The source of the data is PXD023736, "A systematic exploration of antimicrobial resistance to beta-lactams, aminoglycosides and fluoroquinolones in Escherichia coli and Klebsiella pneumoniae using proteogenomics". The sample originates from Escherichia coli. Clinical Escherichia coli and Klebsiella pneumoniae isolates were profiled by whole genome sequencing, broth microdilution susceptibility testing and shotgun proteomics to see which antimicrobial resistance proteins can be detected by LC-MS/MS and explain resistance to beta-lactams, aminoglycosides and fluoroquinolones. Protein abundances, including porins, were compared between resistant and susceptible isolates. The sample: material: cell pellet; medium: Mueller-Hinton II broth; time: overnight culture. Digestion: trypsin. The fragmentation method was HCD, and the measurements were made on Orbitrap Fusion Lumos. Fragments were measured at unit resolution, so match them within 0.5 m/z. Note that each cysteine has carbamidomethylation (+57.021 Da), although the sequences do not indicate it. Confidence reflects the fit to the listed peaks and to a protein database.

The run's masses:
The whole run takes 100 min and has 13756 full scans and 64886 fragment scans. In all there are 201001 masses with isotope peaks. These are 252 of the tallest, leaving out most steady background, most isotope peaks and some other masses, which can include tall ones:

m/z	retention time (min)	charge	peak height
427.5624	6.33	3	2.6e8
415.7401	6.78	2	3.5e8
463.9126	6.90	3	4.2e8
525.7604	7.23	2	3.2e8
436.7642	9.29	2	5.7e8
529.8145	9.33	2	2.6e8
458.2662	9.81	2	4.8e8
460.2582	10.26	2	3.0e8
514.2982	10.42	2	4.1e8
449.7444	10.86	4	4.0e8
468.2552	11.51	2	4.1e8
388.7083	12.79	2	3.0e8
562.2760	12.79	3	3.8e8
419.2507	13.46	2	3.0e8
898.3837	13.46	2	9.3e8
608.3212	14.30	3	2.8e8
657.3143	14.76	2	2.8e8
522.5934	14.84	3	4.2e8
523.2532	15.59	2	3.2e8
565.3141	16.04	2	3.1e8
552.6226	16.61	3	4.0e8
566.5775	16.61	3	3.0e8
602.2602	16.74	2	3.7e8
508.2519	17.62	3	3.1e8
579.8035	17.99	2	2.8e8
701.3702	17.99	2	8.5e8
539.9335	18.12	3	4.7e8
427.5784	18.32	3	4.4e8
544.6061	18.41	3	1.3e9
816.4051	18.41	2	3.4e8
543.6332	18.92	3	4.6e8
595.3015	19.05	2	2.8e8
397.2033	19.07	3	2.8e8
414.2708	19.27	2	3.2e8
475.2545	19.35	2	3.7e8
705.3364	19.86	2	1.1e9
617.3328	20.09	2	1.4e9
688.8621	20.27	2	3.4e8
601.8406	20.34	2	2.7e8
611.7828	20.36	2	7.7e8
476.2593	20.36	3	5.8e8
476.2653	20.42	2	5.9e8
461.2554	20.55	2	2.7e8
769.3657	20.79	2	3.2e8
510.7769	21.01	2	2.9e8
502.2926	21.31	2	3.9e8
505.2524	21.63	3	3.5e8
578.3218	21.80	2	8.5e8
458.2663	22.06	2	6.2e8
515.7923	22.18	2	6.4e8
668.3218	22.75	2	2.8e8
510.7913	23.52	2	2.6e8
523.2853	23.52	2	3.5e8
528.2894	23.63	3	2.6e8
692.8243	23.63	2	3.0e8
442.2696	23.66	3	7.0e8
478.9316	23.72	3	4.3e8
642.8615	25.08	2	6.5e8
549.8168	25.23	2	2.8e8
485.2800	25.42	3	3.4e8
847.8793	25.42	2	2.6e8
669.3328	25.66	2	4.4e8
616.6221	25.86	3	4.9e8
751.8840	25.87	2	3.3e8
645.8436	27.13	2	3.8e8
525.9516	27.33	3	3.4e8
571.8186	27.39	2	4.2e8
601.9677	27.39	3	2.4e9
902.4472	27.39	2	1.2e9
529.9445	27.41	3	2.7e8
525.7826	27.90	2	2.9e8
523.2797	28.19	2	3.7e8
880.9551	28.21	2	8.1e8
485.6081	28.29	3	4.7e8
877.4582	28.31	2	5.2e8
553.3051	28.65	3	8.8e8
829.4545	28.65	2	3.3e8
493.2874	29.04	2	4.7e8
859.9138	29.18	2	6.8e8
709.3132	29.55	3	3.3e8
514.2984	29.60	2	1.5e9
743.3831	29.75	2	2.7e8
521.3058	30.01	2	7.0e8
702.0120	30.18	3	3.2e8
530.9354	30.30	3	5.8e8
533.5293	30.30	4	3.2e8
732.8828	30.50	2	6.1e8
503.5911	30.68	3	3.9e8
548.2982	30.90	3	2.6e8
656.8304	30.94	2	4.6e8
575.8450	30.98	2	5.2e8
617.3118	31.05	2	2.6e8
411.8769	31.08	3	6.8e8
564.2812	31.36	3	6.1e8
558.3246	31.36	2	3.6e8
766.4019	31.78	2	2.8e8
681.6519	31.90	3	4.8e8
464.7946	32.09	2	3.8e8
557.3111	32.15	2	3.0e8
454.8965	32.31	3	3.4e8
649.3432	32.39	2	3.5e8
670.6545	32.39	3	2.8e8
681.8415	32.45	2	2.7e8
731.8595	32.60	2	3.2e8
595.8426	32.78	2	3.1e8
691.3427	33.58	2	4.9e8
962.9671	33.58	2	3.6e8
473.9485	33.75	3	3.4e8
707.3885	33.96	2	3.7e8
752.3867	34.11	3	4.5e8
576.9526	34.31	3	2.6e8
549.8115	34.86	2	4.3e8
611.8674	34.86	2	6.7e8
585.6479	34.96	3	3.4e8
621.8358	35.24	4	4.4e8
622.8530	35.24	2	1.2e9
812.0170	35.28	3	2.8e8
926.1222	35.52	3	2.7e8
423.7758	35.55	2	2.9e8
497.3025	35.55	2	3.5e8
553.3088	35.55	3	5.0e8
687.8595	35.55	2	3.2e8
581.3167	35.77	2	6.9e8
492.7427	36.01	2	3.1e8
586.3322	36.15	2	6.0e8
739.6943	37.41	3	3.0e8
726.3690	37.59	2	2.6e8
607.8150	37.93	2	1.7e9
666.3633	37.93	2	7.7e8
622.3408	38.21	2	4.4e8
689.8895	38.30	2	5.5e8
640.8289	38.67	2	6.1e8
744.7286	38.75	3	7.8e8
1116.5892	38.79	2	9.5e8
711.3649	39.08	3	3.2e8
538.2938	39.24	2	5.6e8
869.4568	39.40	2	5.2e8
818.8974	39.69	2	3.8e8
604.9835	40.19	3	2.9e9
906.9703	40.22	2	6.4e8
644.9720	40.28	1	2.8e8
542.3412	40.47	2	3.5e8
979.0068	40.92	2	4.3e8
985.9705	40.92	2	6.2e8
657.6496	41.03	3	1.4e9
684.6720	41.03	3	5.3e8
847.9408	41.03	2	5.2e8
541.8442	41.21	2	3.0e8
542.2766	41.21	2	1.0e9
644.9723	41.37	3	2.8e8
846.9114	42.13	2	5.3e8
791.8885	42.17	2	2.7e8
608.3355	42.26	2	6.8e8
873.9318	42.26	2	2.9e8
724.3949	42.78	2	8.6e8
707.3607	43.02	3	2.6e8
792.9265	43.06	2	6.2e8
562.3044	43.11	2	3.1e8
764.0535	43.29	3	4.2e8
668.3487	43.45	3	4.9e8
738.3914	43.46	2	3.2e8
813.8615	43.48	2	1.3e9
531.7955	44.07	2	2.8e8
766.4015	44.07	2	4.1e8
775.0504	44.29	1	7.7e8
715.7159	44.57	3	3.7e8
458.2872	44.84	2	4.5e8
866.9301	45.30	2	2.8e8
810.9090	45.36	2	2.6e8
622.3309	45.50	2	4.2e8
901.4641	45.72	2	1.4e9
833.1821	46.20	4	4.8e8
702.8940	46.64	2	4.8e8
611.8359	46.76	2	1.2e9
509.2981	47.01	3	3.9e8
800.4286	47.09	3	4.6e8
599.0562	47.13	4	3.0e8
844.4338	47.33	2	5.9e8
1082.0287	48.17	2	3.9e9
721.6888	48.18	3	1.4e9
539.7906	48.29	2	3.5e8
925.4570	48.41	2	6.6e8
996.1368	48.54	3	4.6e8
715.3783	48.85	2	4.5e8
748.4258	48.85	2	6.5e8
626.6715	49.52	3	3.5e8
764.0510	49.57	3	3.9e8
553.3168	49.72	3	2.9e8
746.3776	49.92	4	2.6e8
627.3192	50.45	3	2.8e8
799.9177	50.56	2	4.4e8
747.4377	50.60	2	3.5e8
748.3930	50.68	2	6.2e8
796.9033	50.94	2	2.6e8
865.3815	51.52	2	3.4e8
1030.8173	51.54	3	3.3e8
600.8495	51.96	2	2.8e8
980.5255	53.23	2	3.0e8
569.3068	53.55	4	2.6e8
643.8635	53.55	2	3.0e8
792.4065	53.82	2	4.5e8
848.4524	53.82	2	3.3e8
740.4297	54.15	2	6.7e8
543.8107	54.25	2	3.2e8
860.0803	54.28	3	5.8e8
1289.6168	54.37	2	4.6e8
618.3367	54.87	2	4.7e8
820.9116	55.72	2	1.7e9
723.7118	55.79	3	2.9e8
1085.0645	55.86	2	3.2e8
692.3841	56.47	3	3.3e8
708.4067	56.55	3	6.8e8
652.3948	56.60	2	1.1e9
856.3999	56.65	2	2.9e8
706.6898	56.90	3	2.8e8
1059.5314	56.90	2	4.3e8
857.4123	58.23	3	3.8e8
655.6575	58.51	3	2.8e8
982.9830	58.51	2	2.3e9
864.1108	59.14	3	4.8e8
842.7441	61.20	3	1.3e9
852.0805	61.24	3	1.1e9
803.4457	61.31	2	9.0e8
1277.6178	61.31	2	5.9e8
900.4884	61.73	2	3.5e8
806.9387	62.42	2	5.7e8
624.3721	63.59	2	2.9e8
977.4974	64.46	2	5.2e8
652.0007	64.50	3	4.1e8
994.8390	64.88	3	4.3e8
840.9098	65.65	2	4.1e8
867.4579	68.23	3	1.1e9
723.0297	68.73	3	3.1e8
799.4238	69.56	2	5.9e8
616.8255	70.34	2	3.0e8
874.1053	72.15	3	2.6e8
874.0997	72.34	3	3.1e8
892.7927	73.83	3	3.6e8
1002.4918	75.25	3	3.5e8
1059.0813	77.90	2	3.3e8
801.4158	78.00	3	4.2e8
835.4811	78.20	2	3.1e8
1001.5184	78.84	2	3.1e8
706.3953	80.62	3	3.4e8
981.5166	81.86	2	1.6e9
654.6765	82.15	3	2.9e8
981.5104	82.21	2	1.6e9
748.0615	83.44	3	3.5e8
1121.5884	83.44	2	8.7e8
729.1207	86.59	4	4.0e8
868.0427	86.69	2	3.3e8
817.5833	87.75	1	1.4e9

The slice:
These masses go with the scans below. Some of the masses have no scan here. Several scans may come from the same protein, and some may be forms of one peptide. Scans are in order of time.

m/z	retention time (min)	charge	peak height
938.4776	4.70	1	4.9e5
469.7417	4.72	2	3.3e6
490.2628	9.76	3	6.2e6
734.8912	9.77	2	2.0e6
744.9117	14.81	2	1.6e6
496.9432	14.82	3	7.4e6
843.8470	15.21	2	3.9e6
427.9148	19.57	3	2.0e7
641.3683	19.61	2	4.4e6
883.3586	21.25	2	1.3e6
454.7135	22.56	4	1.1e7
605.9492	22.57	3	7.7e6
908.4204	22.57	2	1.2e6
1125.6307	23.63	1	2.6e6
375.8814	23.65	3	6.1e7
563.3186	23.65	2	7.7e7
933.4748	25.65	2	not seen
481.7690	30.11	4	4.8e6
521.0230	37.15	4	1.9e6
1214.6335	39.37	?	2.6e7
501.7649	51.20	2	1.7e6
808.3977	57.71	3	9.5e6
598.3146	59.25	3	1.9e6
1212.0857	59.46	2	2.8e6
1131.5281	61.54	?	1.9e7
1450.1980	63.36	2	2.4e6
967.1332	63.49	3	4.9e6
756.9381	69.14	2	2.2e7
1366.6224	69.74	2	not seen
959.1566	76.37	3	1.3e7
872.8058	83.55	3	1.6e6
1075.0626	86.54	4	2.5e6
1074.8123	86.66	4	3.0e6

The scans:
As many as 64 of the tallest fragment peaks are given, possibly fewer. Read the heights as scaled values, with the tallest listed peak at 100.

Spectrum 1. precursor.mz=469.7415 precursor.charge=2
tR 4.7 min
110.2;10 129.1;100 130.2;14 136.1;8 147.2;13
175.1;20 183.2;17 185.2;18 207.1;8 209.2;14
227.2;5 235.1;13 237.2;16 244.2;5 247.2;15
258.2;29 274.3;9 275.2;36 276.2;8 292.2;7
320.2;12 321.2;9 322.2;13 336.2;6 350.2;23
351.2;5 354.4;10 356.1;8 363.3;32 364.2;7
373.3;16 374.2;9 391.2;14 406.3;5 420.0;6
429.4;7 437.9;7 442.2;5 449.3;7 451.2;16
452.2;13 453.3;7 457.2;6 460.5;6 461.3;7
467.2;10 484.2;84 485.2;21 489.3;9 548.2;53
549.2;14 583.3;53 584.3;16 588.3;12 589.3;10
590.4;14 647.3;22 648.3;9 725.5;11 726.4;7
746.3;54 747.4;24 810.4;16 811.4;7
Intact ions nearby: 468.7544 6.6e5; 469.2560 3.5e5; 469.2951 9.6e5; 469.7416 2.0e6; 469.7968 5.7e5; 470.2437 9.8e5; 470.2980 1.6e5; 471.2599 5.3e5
Sequence: KYVPEM[Oxidation]R (confident)
Peak assignments: 175.1 -> y1; 322.2 -> y2; 451.2 -> y3; 548.2 -> y4; 647.3 -> y5; 810.4 -> y6; 292.2 -> b2; 391.2 -> b3; 373.3 -> b3-H2O; 746.3 -> b6-H2O; 363.3 -> a3; 136.1 -> immonium Y; 549.2 -> y4 isotope; 648.3 -> y5 isotope; 811.4 -> y6 isotope

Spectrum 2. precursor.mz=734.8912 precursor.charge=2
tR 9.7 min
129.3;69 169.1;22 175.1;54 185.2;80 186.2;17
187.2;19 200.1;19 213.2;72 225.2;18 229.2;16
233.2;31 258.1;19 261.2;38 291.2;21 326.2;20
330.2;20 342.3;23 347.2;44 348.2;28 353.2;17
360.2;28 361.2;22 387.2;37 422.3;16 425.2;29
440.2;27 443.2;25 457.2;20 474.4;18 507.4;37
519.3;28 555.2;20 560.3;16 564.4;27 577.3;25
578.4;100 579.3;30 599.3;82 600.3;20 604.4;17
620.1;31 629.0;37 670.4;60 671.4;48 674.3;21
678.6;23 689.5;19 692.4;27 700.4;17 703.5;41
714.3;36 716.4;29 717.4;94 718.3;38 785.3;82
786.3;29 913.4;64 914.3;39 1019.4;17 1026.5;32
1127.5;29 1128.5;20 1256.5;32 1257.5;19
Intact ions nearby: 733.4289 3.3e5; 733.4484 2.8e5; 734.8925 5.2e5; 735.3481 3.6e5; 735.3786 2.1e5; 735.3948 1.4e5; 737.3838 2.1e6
Sequence: LVETLKADHDATR (confident)
Peak assignments: 175.1 -> y1; 347.2 -> y3; 599.3 -> y5; 714.3 -> y6; 785.3 -> y7; 913.4 -> y8; 457.2 -> y8++; 1026.5 -> y9; 1127.5 -> y10; 564.4 -> y10++; 1256.5 -> y11; 629.0 -> y11++; 678.6 -> y12++; 213.2 -> b2; 342.3 -> b3; 443.2 -> b4; 258.1 -> y2-H2O; 330.2 -> y3-NH3; 425.2 -> b4-H2O; 185.2 -> a2; 600.3 -> y5 isotope; 786.3 -> y7 isotope; 914.3 -> y8 isotope; 1128.5 -> y10 isotope; 1257.5 -> y11 isotope

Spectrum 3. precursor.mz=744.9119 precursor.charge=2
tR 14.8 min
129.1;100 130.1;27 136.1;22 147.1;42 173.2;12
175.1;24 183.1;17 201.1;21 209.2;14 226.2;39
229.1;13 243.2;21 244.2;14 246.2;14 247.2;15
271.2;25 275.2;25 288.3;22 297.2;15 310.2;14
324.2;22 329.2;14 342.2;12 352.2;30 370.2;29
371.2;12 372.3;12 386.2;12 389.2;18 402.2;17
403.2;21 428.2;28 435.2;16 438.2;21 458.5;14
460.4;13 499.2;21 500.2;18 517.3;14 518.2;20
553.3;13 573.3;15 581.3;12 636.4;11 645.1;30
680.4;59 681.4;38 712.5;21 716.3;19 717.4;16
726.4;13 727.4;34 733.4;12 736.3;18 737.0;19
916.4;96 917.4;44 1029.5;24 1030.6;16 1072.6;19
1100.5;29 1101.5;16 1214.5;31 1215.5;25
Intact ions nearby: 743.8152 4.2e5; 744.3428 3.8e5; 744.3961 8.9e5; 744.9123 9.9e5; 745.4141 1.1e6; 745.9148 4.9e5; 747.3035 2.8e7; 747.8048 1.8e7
Sequence: AEARPIYDIANKK (confident)
Peak assignments: 147.1 -> y1; 275.2 -> y2; 389.2 -> y3; 460.4 -> y4; 573.3 -> y5; 645.1 -> y11++; 201.1 -> b2; 428.2 -> b4; 916.4 -> b8; 1029.5 -> b9; 1100.5 -> b10; 1214.5 -> b11; 129.1 -> y1-H2O; 183.1 -> b2-H2O; 1072.6 -> a10; 136.1 -> immonium Y; 917.4 -> b8 isotope; 1030.6 -> b9 isotope; 1101.5 -> b10 isotope; 1215.5 -> b11 isotope

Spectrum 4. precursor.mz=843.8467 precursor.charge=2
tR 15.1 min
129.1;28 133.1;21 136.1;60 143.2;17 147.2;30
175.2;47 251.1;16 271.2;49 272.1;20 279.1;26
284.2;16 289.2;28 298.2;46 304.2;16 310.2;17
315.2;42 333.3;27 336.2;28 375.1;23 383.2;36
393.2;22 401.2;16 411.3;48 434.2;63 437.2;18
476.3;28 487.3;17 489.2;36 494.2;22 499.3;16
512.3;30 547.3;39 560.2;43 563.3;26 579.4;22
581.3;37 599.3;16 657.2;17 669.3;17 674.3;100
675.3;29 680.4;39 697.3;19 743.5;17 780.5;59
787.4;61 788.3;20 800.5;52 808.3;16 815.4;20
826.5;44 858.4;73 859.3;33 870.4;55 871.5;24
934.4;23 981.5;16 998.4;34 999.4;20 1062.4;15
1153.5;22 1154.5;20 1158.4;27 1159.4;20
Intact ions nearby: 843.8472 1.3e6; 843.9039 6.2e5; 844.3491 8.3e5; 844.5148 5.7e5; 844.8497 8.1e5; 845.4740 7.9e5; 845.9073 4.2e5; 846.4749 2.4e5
Sequence: YDGECQM[Oxidation]INANAER (confident)
Peak assignments: 175.2 -> y1; 304.2 -> y2; 375.1 -> y3; 489.2 -> y4; 560.2 -> y5; 674.3 -> y6; 787.4 -> y7; 934.4 -> y8; 1062.4 -> y9; 279.1 -> b2; 336.2 -> b3; 657.2 -> y6-NH3; 251.1 -> a2; 437.2 -> a4; 675.3 -> y6 isotope; 788.3 -> y7 isotope

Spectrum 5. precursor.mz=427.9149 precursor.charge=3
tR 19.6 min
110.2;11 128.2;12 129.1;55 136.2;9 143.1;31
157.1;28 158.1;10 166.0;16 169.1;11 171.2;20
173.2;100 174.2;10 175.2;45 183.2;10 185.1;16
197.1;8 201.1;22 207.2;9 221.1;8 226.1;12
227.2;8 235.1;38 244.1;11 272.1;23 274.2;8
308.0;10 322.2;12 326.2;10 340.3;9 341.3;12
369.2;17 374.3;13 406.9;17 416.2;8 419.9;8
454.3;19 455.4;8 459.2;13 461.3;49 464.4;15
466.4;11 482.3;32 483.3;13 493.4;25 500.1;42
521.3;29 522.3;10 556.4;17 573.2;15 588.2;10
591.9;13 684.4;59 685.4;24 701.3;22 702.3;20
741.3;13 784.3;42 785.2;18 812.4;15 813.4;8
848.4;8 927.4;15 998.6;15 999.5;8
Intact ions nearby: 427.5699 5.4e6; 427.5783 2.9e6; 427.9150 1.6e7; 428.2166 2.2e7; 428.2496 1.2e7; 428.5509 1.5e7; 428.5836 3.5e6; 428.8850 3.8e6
Sequence: VALADKYFAKR (confident)
Peak assignments: 175.2 -> y1; 374.3 -> y3; 521.3 -> y4; 684.4 -> y5; 812.4 -> y6; 406.9 -> y6++; 927.4 -> y7; 464.4 -> y7++; 998.6 -> y8; 500.1 -> y8++; 556.4 -> y9++; 591.9 -> y10++; 171.2 -> b2; 157.1 -> y1-H2O; 143.1 -> a2; 136.2 -> immonium Y; 522.3 -> y4 isotope; 685.4 -> y5 isotope; 813.4 -> y6 isotope; 999.5 -> y8 isotope

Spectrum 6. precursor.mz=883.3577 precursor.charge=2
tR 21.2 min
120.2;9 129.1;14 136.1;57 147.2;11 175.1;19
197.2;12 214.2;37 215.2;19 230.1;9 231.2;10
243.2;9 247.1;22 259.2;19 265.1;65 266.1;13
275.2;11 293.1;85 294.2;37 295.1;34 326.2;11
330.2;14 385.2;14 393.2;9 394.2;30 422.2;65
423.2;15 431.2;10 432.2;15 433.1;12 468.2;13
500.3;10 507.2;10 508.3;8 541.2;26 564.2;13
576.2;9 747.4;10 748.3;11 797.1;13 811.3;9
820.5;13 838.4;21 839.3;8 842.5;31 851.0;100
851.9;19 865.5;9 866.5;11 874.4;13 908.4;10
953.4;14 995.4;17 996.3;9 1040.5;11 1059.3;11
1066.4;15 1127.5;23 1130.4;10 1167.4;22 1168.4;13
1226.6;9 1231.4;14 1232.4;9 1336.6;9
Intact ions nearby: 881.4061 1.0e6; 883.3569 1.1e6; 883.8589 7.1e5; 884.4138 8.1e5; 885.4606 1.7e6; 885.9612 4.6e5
Sequence: unknown

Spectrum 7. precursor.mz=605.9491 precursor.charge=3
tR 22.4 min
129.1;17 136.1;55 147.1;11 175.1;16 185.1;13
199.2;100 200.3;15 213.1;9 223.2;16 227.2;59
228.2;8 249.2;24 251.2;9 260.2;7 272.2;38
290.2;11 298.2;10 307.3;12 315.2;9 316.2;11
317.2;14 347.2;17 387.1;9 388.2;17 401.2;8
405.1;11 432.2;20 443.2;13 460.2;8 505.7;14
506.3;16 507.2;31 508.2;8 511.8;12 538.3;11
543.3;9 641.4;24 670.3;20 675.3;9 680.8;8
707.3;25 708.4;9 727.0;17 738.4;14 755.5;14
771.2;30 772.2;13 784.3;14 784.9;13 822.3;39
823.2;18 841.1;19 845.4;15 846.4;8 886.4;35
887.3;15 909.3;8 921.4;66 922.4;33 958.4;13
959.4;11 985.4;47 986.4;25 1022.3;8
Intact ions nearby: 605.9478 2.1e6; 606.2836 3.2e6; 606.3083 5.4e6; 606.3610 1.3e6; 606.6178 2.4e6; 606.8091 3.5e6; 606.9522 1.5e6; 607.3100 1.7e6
Sequence: IYDSDSILSM[Oxidation]HHEPR (confident)
Peak assignments: 175.1 -> y1; 272.2 -> y2; 401.2 -> y3; 538.3 -> y4; 675.3 -> y5; 822.3 -> y6; 909.3 -> y7; 1022.3 -> y8; 511.8 -> y8++; 260.2 -> b2-NH3; 249.2 -> a2; 136.1 -> immonium Y; 823.2 -> y6 isotope

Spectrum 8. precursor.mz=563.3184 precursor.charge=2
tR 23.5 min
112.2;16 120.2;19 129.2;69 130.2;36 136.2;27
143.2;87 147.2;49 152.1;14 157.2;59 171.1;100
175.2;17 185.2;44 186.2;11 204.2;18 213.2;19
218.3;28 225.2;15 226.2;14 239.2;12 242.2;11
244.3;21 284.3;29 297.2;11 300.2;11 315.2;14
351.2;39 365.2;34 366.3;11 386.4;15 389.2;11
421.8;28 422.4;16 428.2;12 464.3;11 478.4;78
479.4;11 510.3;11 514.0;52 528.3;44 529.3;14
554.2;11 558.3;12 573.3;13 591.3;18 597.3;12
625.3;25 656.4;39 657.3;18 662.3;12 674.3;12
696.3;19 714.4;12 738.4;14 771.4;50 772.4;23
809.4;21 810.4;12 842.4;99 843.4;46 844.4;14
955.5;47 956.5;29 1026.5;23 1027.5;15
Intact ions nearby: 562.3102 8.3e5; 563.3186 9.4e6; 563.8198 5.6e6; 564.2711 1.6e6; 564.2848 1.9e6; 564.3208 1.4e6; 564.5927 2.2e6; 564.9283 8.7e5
Compared with scan 5, the neutral mass is about 156.10 Da lighter. Shared peaks include that scan's b2. Shifted by that mass: that scan's y3 to 218.3 (y2 here), y4 to 365.2 (y3 here), y5 to 528.3 (y4 here), y6 to 656.4 (y5 here), y7 to 771.4 (y6 here).
Sequence: VALADKYFAK (confident)
Peak assignments: 147.2 -> y1; 218.3 -> y2; 365.2 -> y3; 528.3 -> y4; 656.4 -> y5; 771.4 -> y6; 386.4 -> y6++; 842.4 -> y7; 421.8 -> y7++; 955.5 -> y8; 478.4 -> y8++; 1026.5 -> y9; 514.0 -> y9++; 171.1 -> b2; 284.3 -> b3; 510.3 -> y4-H2O; 143.2 -> a2; 554.2 -> p-H2O++; 136.2 -> immonium Y; 366.3 -> y3 isotope; 529.3 -> y4 isotope; 657.3 -> y5 isotope; 772.4 -> y6 isotope; 843.4 -> y7 isotope; 956.5 -> y8 isotope; 1027.5 -> y9 isotope

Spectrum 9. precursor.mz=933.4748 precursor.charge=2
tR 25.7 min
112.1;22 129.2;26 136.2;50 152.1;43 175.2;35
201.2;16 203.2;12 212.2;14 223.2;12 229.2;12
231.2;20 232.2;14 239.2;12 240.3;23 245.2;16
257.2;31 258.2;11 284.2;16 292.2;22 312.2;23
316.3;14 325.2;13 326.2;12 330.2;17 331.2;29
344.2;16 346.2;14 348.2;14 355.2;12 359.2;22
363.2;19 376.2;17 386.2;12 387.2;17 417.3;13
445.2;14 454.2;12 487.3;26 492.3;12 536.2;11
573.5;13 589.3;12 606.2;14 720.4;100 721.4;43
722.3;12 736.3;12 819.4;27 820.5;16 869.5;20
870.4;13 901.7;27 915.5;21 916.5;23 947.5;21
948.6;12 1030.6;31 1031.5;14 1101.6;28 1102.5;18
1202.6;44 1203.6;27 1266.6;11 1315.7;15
Sequence: TEQQLTAM[Oxidation]KVPYEVGR (confident)
Peak assignments: 175.2 -> y1; 720.4 -> y6; 819.4 -> y7; 947.5 -> y8; 1266.6 -> y11; 231.2 -> b2; 359.2 -> b3; 487.3 -> b4; 1030.6 -> b9-NH3; 203.2 -> a2; 331.2 -> y3 or a3; 136.2 -> immonium Y; 721.4 -> y6 isotope; 820.5 -> y7 isotope; 948.6 -> y8 isotope; 1031.5 -> b9-NH3 isotope

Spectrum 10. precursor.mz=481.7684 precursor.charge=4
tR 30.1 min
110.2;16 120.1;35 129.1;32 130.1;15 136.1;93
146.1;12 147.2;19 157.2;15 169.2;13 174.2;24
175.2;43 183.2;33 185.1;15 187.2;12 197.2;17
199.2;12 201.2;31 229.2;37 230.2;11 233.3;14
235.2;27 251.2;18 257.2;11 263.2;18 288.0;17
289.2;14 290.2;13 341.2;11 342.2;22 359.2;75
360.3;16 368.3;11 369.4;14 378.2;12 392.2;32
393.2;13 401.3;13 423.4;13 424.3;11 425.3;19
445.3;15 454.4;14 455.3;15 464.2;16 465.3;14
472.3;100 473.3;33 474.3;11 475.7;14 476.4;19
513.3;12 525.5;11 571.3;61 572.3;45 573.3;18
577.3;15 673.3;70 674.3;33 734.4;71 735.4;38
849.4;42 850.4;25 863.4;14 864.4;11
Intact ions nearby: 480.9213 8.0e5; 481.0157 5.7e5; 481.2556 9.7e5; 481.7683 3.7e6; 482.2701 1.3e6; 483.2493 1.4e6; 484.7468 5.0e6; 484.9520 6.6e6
Sequence: [Acetyl]-PVIKVRENEPFDVALR (fairly confident)
Peak assignments: 175.2 -> y1; 288.0 -> y2; 359.2 -> y3; 673.3 -> y11++; 368.3 -> b6++; 734.4 -> b12++; 157.2 -> y1-H2O; 341.2 -> y3-H2O; 342.2 -> y3-NH3; 120.1 -> immonium F; 360.3 -> y3 isotope

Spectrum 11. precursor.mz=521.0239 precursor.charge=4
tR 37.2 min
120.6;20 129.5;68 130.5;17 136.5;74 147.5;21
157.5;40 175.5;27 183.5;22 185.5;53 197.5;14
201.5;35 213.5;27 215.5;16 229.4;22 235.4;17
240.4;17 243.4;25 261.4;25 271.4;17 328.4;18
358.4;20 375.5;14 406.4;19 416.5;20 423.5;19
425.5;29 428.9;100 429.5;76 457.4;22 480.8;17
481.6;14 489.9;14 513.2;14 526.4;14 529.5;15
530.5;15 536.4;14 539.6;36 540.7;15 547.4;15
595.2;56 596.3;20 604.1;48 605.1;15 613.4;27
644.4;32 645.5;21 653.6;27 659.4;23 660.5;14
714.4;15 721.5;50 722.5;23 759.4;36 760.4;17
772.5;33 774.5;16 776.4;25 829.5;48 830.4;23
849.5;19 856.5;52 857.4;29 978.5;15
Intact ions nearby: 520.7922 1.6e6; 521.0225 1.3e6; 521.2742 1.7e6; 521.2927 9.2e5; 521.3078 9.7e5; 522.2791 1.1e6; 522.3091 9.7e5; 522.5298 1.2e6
Sequence: KNDPASYVEVEKGQLTFR (confident)
Peak assignments: 423.5 -> y3; 536.4 -> y4; 721.5 -> y6; 849.5 -> y7; 425.5 -> y7++; 978.5 -> y8; 489.9 -> y8++; 539.6 -> y9++; 604.1 -> y10++; 653.6 -> y11++; 243.4 -> b2; 358.4 -> b3; 526.4 -> b5; 613.4 -> b6; 776.4 -> b7; 759.4 -> b7-NH3; 722.5 -> y6 isotope; 760.4 -> b7-NH3 isotope

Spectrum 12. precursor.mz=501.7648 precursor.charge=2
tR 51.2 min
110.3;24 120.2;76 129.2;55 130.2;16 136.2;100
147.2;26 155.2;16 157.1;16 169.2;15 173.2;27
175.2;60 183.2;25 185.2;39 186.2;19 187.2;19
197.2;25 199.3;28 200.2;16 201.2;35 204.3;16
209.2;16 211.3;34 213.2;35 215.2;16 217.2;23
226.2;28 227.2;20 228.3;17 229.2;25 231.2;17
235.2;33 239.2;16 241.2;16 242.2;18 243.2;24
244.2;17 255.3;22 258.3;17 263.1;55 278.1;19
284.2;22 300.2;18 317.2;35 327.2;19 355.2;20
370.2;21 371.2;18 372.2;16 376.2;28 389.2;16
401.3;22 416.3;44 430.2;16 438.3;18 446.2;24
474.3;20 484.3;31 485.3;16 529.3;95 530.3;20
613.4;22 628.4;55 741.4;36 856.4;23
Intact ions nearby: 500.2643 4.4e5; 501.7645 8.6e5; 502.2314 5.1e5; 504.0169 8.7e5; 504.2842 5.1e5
Sequence: unassigned

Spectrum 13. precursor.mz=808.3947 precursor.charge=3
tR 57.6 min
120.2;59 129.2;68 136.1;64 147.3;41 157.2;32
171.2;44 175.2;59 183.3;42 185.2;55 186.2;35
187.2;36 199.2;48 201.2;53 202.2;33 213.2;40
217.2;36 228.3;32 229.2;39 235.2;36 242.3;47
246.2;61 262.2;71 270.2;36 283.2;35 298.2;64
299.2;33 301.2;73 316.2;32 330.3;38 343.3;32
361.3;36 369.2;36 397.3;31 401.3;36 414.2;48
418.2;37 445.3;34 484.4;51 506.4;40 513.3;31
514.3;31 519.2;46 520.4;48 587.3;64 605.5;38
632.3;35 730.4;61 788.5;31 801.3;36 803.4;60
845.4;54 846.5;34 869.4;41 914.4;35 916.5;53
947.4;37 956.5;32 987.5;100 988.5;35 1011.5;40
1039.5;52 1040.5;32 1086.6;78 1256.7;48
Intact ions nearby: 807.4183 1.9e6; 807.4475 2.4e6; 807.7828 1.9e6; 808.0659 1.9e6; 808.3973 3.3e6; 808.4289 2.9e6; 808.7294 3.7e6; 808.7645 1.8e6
Sequence: NSVLVDNGDLIQGSPLADYM[Oxidation]SAK (fairly confident)
Peak assignments: 147.3 -> y1; 730.4 -> y6; 801.3 -> y7; 1011.5 -> y9; 301.2 -> b3; 414.2 -> b4; 513.3 -> b5; 129.2 -> y1-H2O; 914.4 -> y8 or b9; 136.1 -> immonium Y

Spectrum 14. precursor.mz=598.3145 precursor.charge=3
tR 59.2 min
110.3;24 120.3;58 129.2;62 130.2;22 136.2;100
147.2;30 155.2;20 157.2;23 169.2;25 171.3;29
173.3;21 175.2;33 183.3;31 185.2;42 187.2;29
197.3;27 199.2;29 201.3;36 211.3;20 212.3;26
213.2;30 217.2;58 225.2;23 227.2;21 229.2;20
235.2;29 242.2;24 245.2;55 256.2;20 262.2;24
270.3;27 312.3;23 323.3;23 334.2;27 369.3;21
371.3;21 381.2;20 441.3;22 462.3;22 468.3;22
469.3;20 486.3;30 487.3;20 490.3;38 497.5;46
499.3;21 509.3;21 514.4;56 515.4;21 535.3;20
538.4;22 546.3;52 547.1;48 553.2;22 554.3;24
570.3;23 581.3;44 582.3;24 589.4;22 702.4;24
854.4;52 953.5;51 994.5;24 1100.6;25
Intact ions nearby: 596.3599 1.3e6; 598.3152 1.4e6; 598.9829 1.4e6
Sequence: IGYIGVVPPQIM[Oxidation]GW[Trp->Kynurenin]DK (tentative)
Peak assignments: 147.2 -> y1; 262.2 -> y2; 509.3 -> y4; 994.5 -> y8; 546.3 -> y9++; 171.3 -> b2; 334.2 -> b3; 702.4 -> b7; 129.2 -> y1-H2O; 486.3 -> b5-H2O; 136.2 -> immonium Y

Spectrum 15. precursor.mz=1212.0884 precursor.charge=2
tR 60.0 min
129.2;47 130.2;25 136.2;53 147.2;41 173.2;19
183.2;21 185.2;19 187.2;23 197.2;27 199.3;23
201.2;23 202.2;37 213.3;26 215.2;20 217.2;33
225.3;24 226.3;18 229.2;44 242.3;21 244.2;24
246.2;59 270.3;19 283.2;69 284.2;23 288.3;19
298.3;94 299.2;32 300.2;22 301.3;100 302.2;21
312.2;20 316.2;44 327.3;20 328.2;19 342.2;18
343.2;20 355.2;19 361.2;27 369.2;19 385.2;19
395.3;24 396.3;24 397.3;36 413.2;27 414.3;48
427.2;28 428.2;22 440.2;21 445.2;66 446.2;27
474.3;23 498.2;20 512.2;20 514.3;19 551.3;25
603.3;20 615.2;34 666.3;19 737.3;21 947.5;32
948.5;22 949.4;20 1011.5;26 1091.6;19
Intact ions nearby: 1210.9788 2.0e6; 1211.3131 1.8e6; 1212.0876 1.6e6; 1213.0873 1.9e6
The same neutral mass as scan 13, in a different charge state, but 2 min later. Shared peaks include that scan's b3, b4, y1 and y9.
Sequence: NSVLVDNGDLIQGSPLADYM[Oxidation]SAK (fairly confident)
Peak assignments: 147.2 -> y1; 615.2 -> y5; 1011.5 -> y9; 202.2 -> b2; 301.3 -> b3; 414.3 -> b4; 129.2 -> y1-H2O; 201.2 -> y2-NH3; 288.3 -> y3-NH3; 185.2 -> b2-NH3; 283.2 -> b3-H2O; 396.3 -> b4-H2O; 397.3 -> b4-NH3; 136.2 -> immonium Y

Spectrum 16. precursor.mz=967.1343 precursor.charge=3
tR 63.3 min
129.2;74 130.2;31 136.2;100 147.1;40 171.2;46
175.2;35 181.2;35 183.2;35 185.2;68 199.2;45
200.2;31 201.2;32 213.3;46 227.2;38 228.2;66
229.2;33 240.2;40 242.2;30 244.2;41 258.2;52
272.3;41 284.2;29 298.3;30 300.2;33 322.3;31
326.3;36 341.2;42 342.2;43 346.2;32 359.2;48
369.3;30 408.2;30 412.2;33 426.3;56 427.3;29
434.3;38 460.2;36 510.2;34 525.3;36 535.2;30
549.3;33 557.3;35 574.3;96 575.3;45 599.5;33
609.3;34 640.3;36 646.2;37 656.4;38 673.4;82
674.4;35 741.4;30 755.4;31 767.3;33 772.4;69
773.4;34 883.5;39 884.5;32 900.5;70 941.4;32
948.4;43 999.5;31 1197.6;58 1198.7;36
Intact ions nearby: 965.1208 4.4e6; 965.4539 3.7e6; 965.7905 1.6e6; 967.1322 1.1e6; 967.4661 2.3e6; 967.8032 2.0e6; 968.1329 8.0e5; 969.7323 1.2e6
Sequence: SADNM[Oxidation]YSYLALVQDDPTVQVVNNAQK (confident)
Peak assignments: 147.1 -> y1; 346.2 -> y3; 460.2 -> y4; 574.3 -> y5; 673.4 -> y6; 772.4 -> y7; 900.5 -> y8; 999.5 -> y9; 1197.6 -> y11; 535.2 -> b5; 948.4 -> b8; 767.3 -> b7-H2O; 136.2 -> immonium Y; 575.3 -> y5 isotope; 674.4 -> y6 isotope; 773.4 -> y7 isotope; 1198.7 -> y11 isotope

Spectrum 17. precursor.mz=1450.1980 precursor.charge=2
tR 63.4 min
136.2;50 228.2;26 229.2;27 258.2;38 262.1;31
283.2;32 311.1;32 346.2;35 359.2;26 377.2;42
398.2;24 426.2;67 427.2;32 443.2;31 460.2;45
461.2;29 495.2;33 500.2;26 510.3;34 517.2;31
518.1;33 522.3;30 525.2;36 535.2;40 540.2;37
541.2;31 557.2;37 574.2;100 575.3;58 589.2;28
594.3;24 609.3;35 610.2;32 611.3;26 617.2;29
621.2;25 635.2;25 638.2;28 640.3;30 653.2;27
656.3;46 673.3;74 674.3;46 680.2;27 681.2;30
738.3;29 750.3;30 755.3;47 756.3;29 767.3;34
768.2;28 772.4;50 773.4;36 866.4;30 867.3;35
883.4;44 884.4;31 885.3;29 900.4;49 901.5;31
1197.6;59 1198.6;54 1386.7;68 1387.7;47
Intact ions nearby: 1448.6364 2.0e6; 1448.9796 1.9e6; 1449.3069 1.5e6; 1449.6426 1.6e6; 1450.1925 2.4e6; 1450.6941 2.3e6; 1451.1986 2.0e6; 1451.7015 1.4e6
The same neutral mass as scan 16, in a different charge state and at about the same time. Recurring here: that scan's b5, y3, y4, y5, y6, y7, y8 and y11.
Sequence: SADNM[Oxidation]YSYLALVQDDPTVQVVNNAQK (fairly confident)
Peak assignments: 346.2 -> y3; 460.2 -> y4; 574.2 -> y5; 673.3 -> y6; 772.4 -> y7; 900.4 -> y8; 1197.6 -> y11; 535.2 -> b5; 517.2 -> b5-H2O; 518.1 -> b5-NH3; 680.2 -> b6-H2O; 681.2 -> b6-NH3; 767.3 -> b7-H2O; 136.2 -> immonium Y; 901.5 -> y8 isotope; 1198.6 -> y11 isotope

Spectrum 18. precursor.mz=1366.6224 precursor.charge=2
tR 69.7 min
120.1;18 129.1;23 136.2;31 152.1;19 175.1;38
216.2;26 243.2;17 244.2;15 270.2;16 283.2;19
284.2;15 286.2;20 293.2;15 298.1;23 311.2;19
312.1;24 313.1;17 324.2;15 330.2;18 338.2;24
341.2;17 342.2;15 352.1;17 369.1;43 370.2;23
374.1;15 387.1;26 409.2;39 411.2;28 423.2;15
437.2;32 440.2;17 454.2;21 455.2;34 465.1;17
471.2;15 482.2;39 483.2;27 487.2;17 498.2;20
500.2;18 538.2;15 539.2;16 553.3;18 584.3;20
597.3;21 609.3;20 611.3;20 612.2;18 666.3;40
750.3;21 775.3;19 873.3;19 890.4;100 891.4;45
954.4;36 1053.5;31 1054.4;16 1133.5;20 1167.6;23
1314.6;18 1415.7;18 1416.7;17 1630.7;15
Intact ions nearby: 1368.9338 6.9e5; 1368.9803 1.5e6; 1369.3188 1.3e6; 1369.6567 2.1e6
Sequence: GGGNTIEYFVNTTFNYPTM[Oxidation]AEAYR (fairly confident)
Peak assignments: 175.1 -> y1; 338.2 -> y2; 409.2 -> y3; 538.2 -> y4; 609.3 -> y5; 954.4 -> y8; 286.2 -> b4; 387.1 -> b5; 500.2 -> b6; 369.1 -> b5-H2O; 482.2 -> b6-H2O; 611.3 -> b7-H2O; 775.3 -> b8-NH3; 120.1 -> immonium F; 136.2 -> immonium Y

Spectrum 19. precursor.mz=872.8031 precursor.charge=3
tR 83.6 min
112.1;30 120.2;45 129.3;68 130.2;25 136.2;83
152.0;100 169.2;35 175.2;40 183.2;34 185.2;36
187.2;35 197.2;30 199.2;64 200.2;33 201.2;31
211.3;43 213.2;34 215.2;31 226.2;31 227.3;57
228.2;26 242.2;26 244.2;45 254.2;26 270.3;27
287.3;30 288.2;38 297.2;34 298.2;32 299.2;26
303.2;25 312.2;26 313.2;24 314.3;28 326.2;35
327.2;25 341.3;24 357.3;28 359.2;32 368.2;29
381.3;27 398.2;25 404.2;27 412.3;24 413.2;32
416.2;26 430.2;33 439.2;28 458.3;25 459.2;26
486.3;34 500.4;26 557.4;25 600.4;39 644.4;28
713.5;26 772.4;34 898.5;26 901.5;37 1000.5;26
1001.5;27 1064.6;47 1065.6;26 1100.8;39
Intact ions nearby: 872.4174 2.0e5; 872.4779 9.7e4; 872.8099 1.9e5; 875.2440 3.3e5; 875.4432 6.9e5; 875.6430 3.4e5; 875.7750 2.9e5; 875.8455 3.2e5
Sequence: GSGLTPAQALDKLDALYEQSVVALR via the M+1 peak (tentative); alternatively GSGLTPAQ[Deamidated]ALDKLDALYEQSVVALR (doubtful)
Peak assignments for the first candidate: 175.2 -> y1; 288.2 -> y2; 359.2 -> y3; 458.3 -> y4; 557.4 -> y5; 644.4 -> y6; 772.4 -> y7; 901.5 -> y8; 1064.6 -> y9; 1100.8 -> y20++; 416.2 -> b5; 341.3 -> y3-H2O; 398.2 -> b5-H2O; 136.2 -> immonium Y; 1065.6 -> y9 isotope

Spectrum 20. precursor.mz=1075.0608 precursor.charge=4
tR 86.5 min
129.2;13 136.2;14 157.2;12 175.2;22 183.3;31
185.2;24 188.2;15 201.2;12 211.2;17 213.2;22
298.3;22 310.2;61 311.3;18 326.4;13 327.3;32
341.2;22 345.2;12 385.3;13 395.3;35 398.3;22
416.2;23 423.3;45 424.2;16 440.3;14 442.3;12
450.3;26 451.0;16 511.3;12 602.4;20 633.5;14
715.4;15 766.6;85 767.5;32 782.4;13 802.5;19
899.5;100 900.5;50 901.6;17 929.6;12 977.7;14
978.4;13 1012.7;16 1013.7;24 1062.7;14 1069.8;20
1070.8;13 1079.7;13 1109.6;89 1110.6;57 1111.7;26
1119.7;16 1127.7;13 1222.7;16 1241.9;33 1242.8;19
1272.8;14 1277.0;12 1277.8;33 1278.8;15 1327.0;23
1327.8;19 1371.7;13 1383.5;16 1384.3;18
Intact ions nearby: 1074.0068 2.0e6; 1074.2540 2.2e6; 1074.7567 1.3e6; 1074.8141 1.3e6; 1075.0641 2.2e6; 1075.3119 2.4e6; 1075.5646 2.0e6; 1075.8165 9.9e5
Sequence: ESQAIGDYVLAHAYLRDDHVLDAVLPPDIPIPSIAEVQR via the M+1 peak (doubtful)
Peak assignments: 175.2 -> y1; 602.4 -> y5; 715.4 -> y6; 802.5 -> y7; 899.5 -> y8; 450.3 -> y8++; 1012.7 -> y9; 1109.6 -> y10; 1222.7 -> y11; 766.6 -> y14++; 345.2 -> b3; 416.2 -> b4; 1127.7 -> b20++; 1241.9 -> b22++; 1327.0 -> b24++; 1383.5 -> b25++; 157.2 -> y1-H2O; 385.3 -> y3-NH3; 327.3 -> b3-H2O; 511.3 -> b5-H2O; 136.2 -> immonium Y; 900.5 -> y8 isotope; 1110.6 -> y10 isotope

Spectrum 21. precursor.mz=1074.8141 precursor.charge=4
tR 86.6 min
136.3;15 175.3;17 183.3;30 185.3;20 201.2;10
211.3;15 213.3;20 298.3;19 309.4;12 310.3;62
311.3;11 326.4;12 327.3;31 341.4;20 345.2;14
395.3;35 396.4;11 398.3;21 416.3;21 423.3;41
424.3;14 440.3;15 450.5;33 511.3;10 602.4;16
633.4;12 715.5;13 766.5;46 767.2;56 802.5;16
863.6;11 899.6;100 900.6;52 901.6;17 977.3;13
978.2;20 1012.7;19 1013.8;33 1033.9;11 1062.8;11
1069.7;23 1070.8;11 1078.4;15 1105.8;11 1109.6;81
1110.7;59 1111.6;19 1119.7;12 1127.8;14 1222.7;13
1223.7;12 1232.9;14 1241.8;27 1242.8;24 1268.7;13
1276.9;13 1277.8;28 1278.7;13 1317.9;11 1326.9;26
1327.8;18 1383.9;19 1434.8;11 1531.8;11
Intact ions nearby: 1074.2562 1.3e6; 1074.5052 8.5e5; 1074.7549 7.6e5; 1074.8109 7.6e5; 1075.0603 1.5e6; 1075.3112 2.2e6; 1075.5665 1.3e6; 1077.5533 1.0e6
Sequence: ESQAIGDYVLAHAYLRDDHVLDAVLPPDIPIPSIAEVQR (confident)
Peak assignments: 175.3 -> y1; 602.4 -> y5; 715.5 -> y6; 802.5 -> y7; 899.6 -> y8; 450.5 -> y8++; 1012.7 -> y9; 1109.6 -> y10; 1222.7 -> y11; 1434.8 -> y13; 1531.8 -> y14; 766.5 -> y14++; 345.2 -> b3; 416.3 -> b4; 1078.4 -> b19++; 1127.8 -> b20++; 1241.8 -> b22++; 1326.9 -> b24++; 327.3 -> b3-H2O; 398.3 -> b4-H2O; 511.3 -> b5-H2O; 1317.9 -> b24-H2O++; 136.3 -> immonium Y; 900.6 -> y8 isotope; 1110.7 -> y10 isotope; 1223.7 -> y11 isotope

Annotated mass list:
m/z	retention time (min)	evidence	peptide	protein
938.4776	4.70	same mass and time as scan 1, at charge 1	KYVPEM[Oxidation]R	cpdB
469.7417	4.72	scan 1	KYVPEM[Oxidation]R	cpdB
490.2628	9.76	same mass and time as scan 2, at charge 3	LVETLKADHDATR	cpdB
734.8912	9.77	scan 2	LVETLKADHDATR	cpdB
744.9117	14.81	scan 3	AEARPIYDIANKK	cpdB
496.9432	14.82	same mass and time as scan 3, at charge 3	AEARPIYDIANKK	cpdB
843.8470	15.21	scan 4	YDGECQM[Oxidation]INANAER	cpdB
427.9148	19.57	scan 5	VALADKYFAKR	rpsN
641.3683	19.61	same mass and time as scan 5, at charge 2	VALADKYFAKR	rpsN
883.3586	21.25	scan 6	unassigned	-
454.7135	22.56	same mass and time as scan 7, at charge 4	IYDSDSILSM[Oxidation]HHEPR	sthA
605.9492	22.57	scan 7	IYDSDSILSM[Oxidation]HHEPR	sthA
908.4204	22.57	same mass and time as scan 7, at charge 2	IYDSDSILSM[Oxidation]HHEPR	sthA
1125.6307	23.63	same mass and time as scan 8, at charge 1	VALADKYFAK	rpsN
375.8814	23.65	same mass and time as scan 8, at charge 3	VALADKYFAK	rpsN
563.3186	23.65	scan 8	VALADKYFAK	rpsN
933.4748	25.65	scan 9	TEQQLTAM[Oxidation]KVPYEVGR	sthA
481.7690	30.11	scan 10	[Acetyl]-PVIKVRENEPFDVALR	rpsU
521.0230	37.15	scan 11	KNDPASYVEVEKGQLTFR	cpdB
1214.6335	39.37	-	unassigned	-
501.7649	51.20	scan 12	unassigned	-
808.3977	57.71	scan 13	NSVLVDNGDLIQGSPLADYM[Oxidation]SAK	cpdB
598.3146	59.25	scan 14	IGYIGVVPPQIM[Oxidation]GW[Trp->Kynurenin]DK (only a guess)	cpdB, if the peptide is right
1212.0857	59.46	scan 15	NSVLVDNGDLIQGSPLADYM[Oxidation]SAK	cpdB
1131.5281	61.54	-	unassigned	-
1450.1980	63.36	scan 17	SADNM[Oxidation]YSYLALVQDDPTVQVVNNAQK	cpdB
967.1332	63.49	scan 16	SADNM[Oxidation]YSYLALVQDDPTVQVVNNAQK	cpdB
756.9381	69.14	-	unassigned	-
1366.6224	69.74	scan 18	GGGNTIEYFVNTTFNYPTM[Oxidation]AEAYR	sthA
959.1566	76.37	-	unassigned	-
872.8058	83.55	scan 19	GSGLTPAQALDKLDALYEQSVVALR via the M+1 peak (uncertain)	amn
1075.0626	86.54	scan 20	ESQAIGDYVLAHAYLRDDHVLDAVLPPDIPIPSIAEVQR via the M+1 peak (only a guess)	amn, if the peptide is right
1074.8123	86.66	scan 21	ESQAIGDYVLAHAYLRDDHVLDAVLPPDIPIPSIAEVQR	amn

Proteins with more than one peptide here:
- Scans 1, 2, 3, 4, 11, 13, 15, 16 and 17: 7 peptides of 2',3'-cyclic-nucleotide 2'-phosphodiesterase/3'-nucleotidase (cpdB, P08331). These scans cover residues 68-90, 207-213, 316-328, 337-349, 359-384, 415-432 and 507-520 of its 647 residues. Scan 14 may belong here too.
- Scans 5 and 8: 2 peptides of Small ribosomal subunit protein uS14 (rpsN, P0AG61). These scans cover residues 14-24 of its 101 residues.
- Scans 7, 9 and 18: 3 peptides of Soluble pyridine nucleotide transhydrogenase (sthA, P27306). These scans cover residues 163-177, 362-377 and 432-455 of its 466 residues.
- Scans 19 and 21: 2 peptides of AMP nucleosidase (amn, P0AE13). These scans cover residues 5-29 and 311-349 of its 484 residues. Scan 20 may belong here too.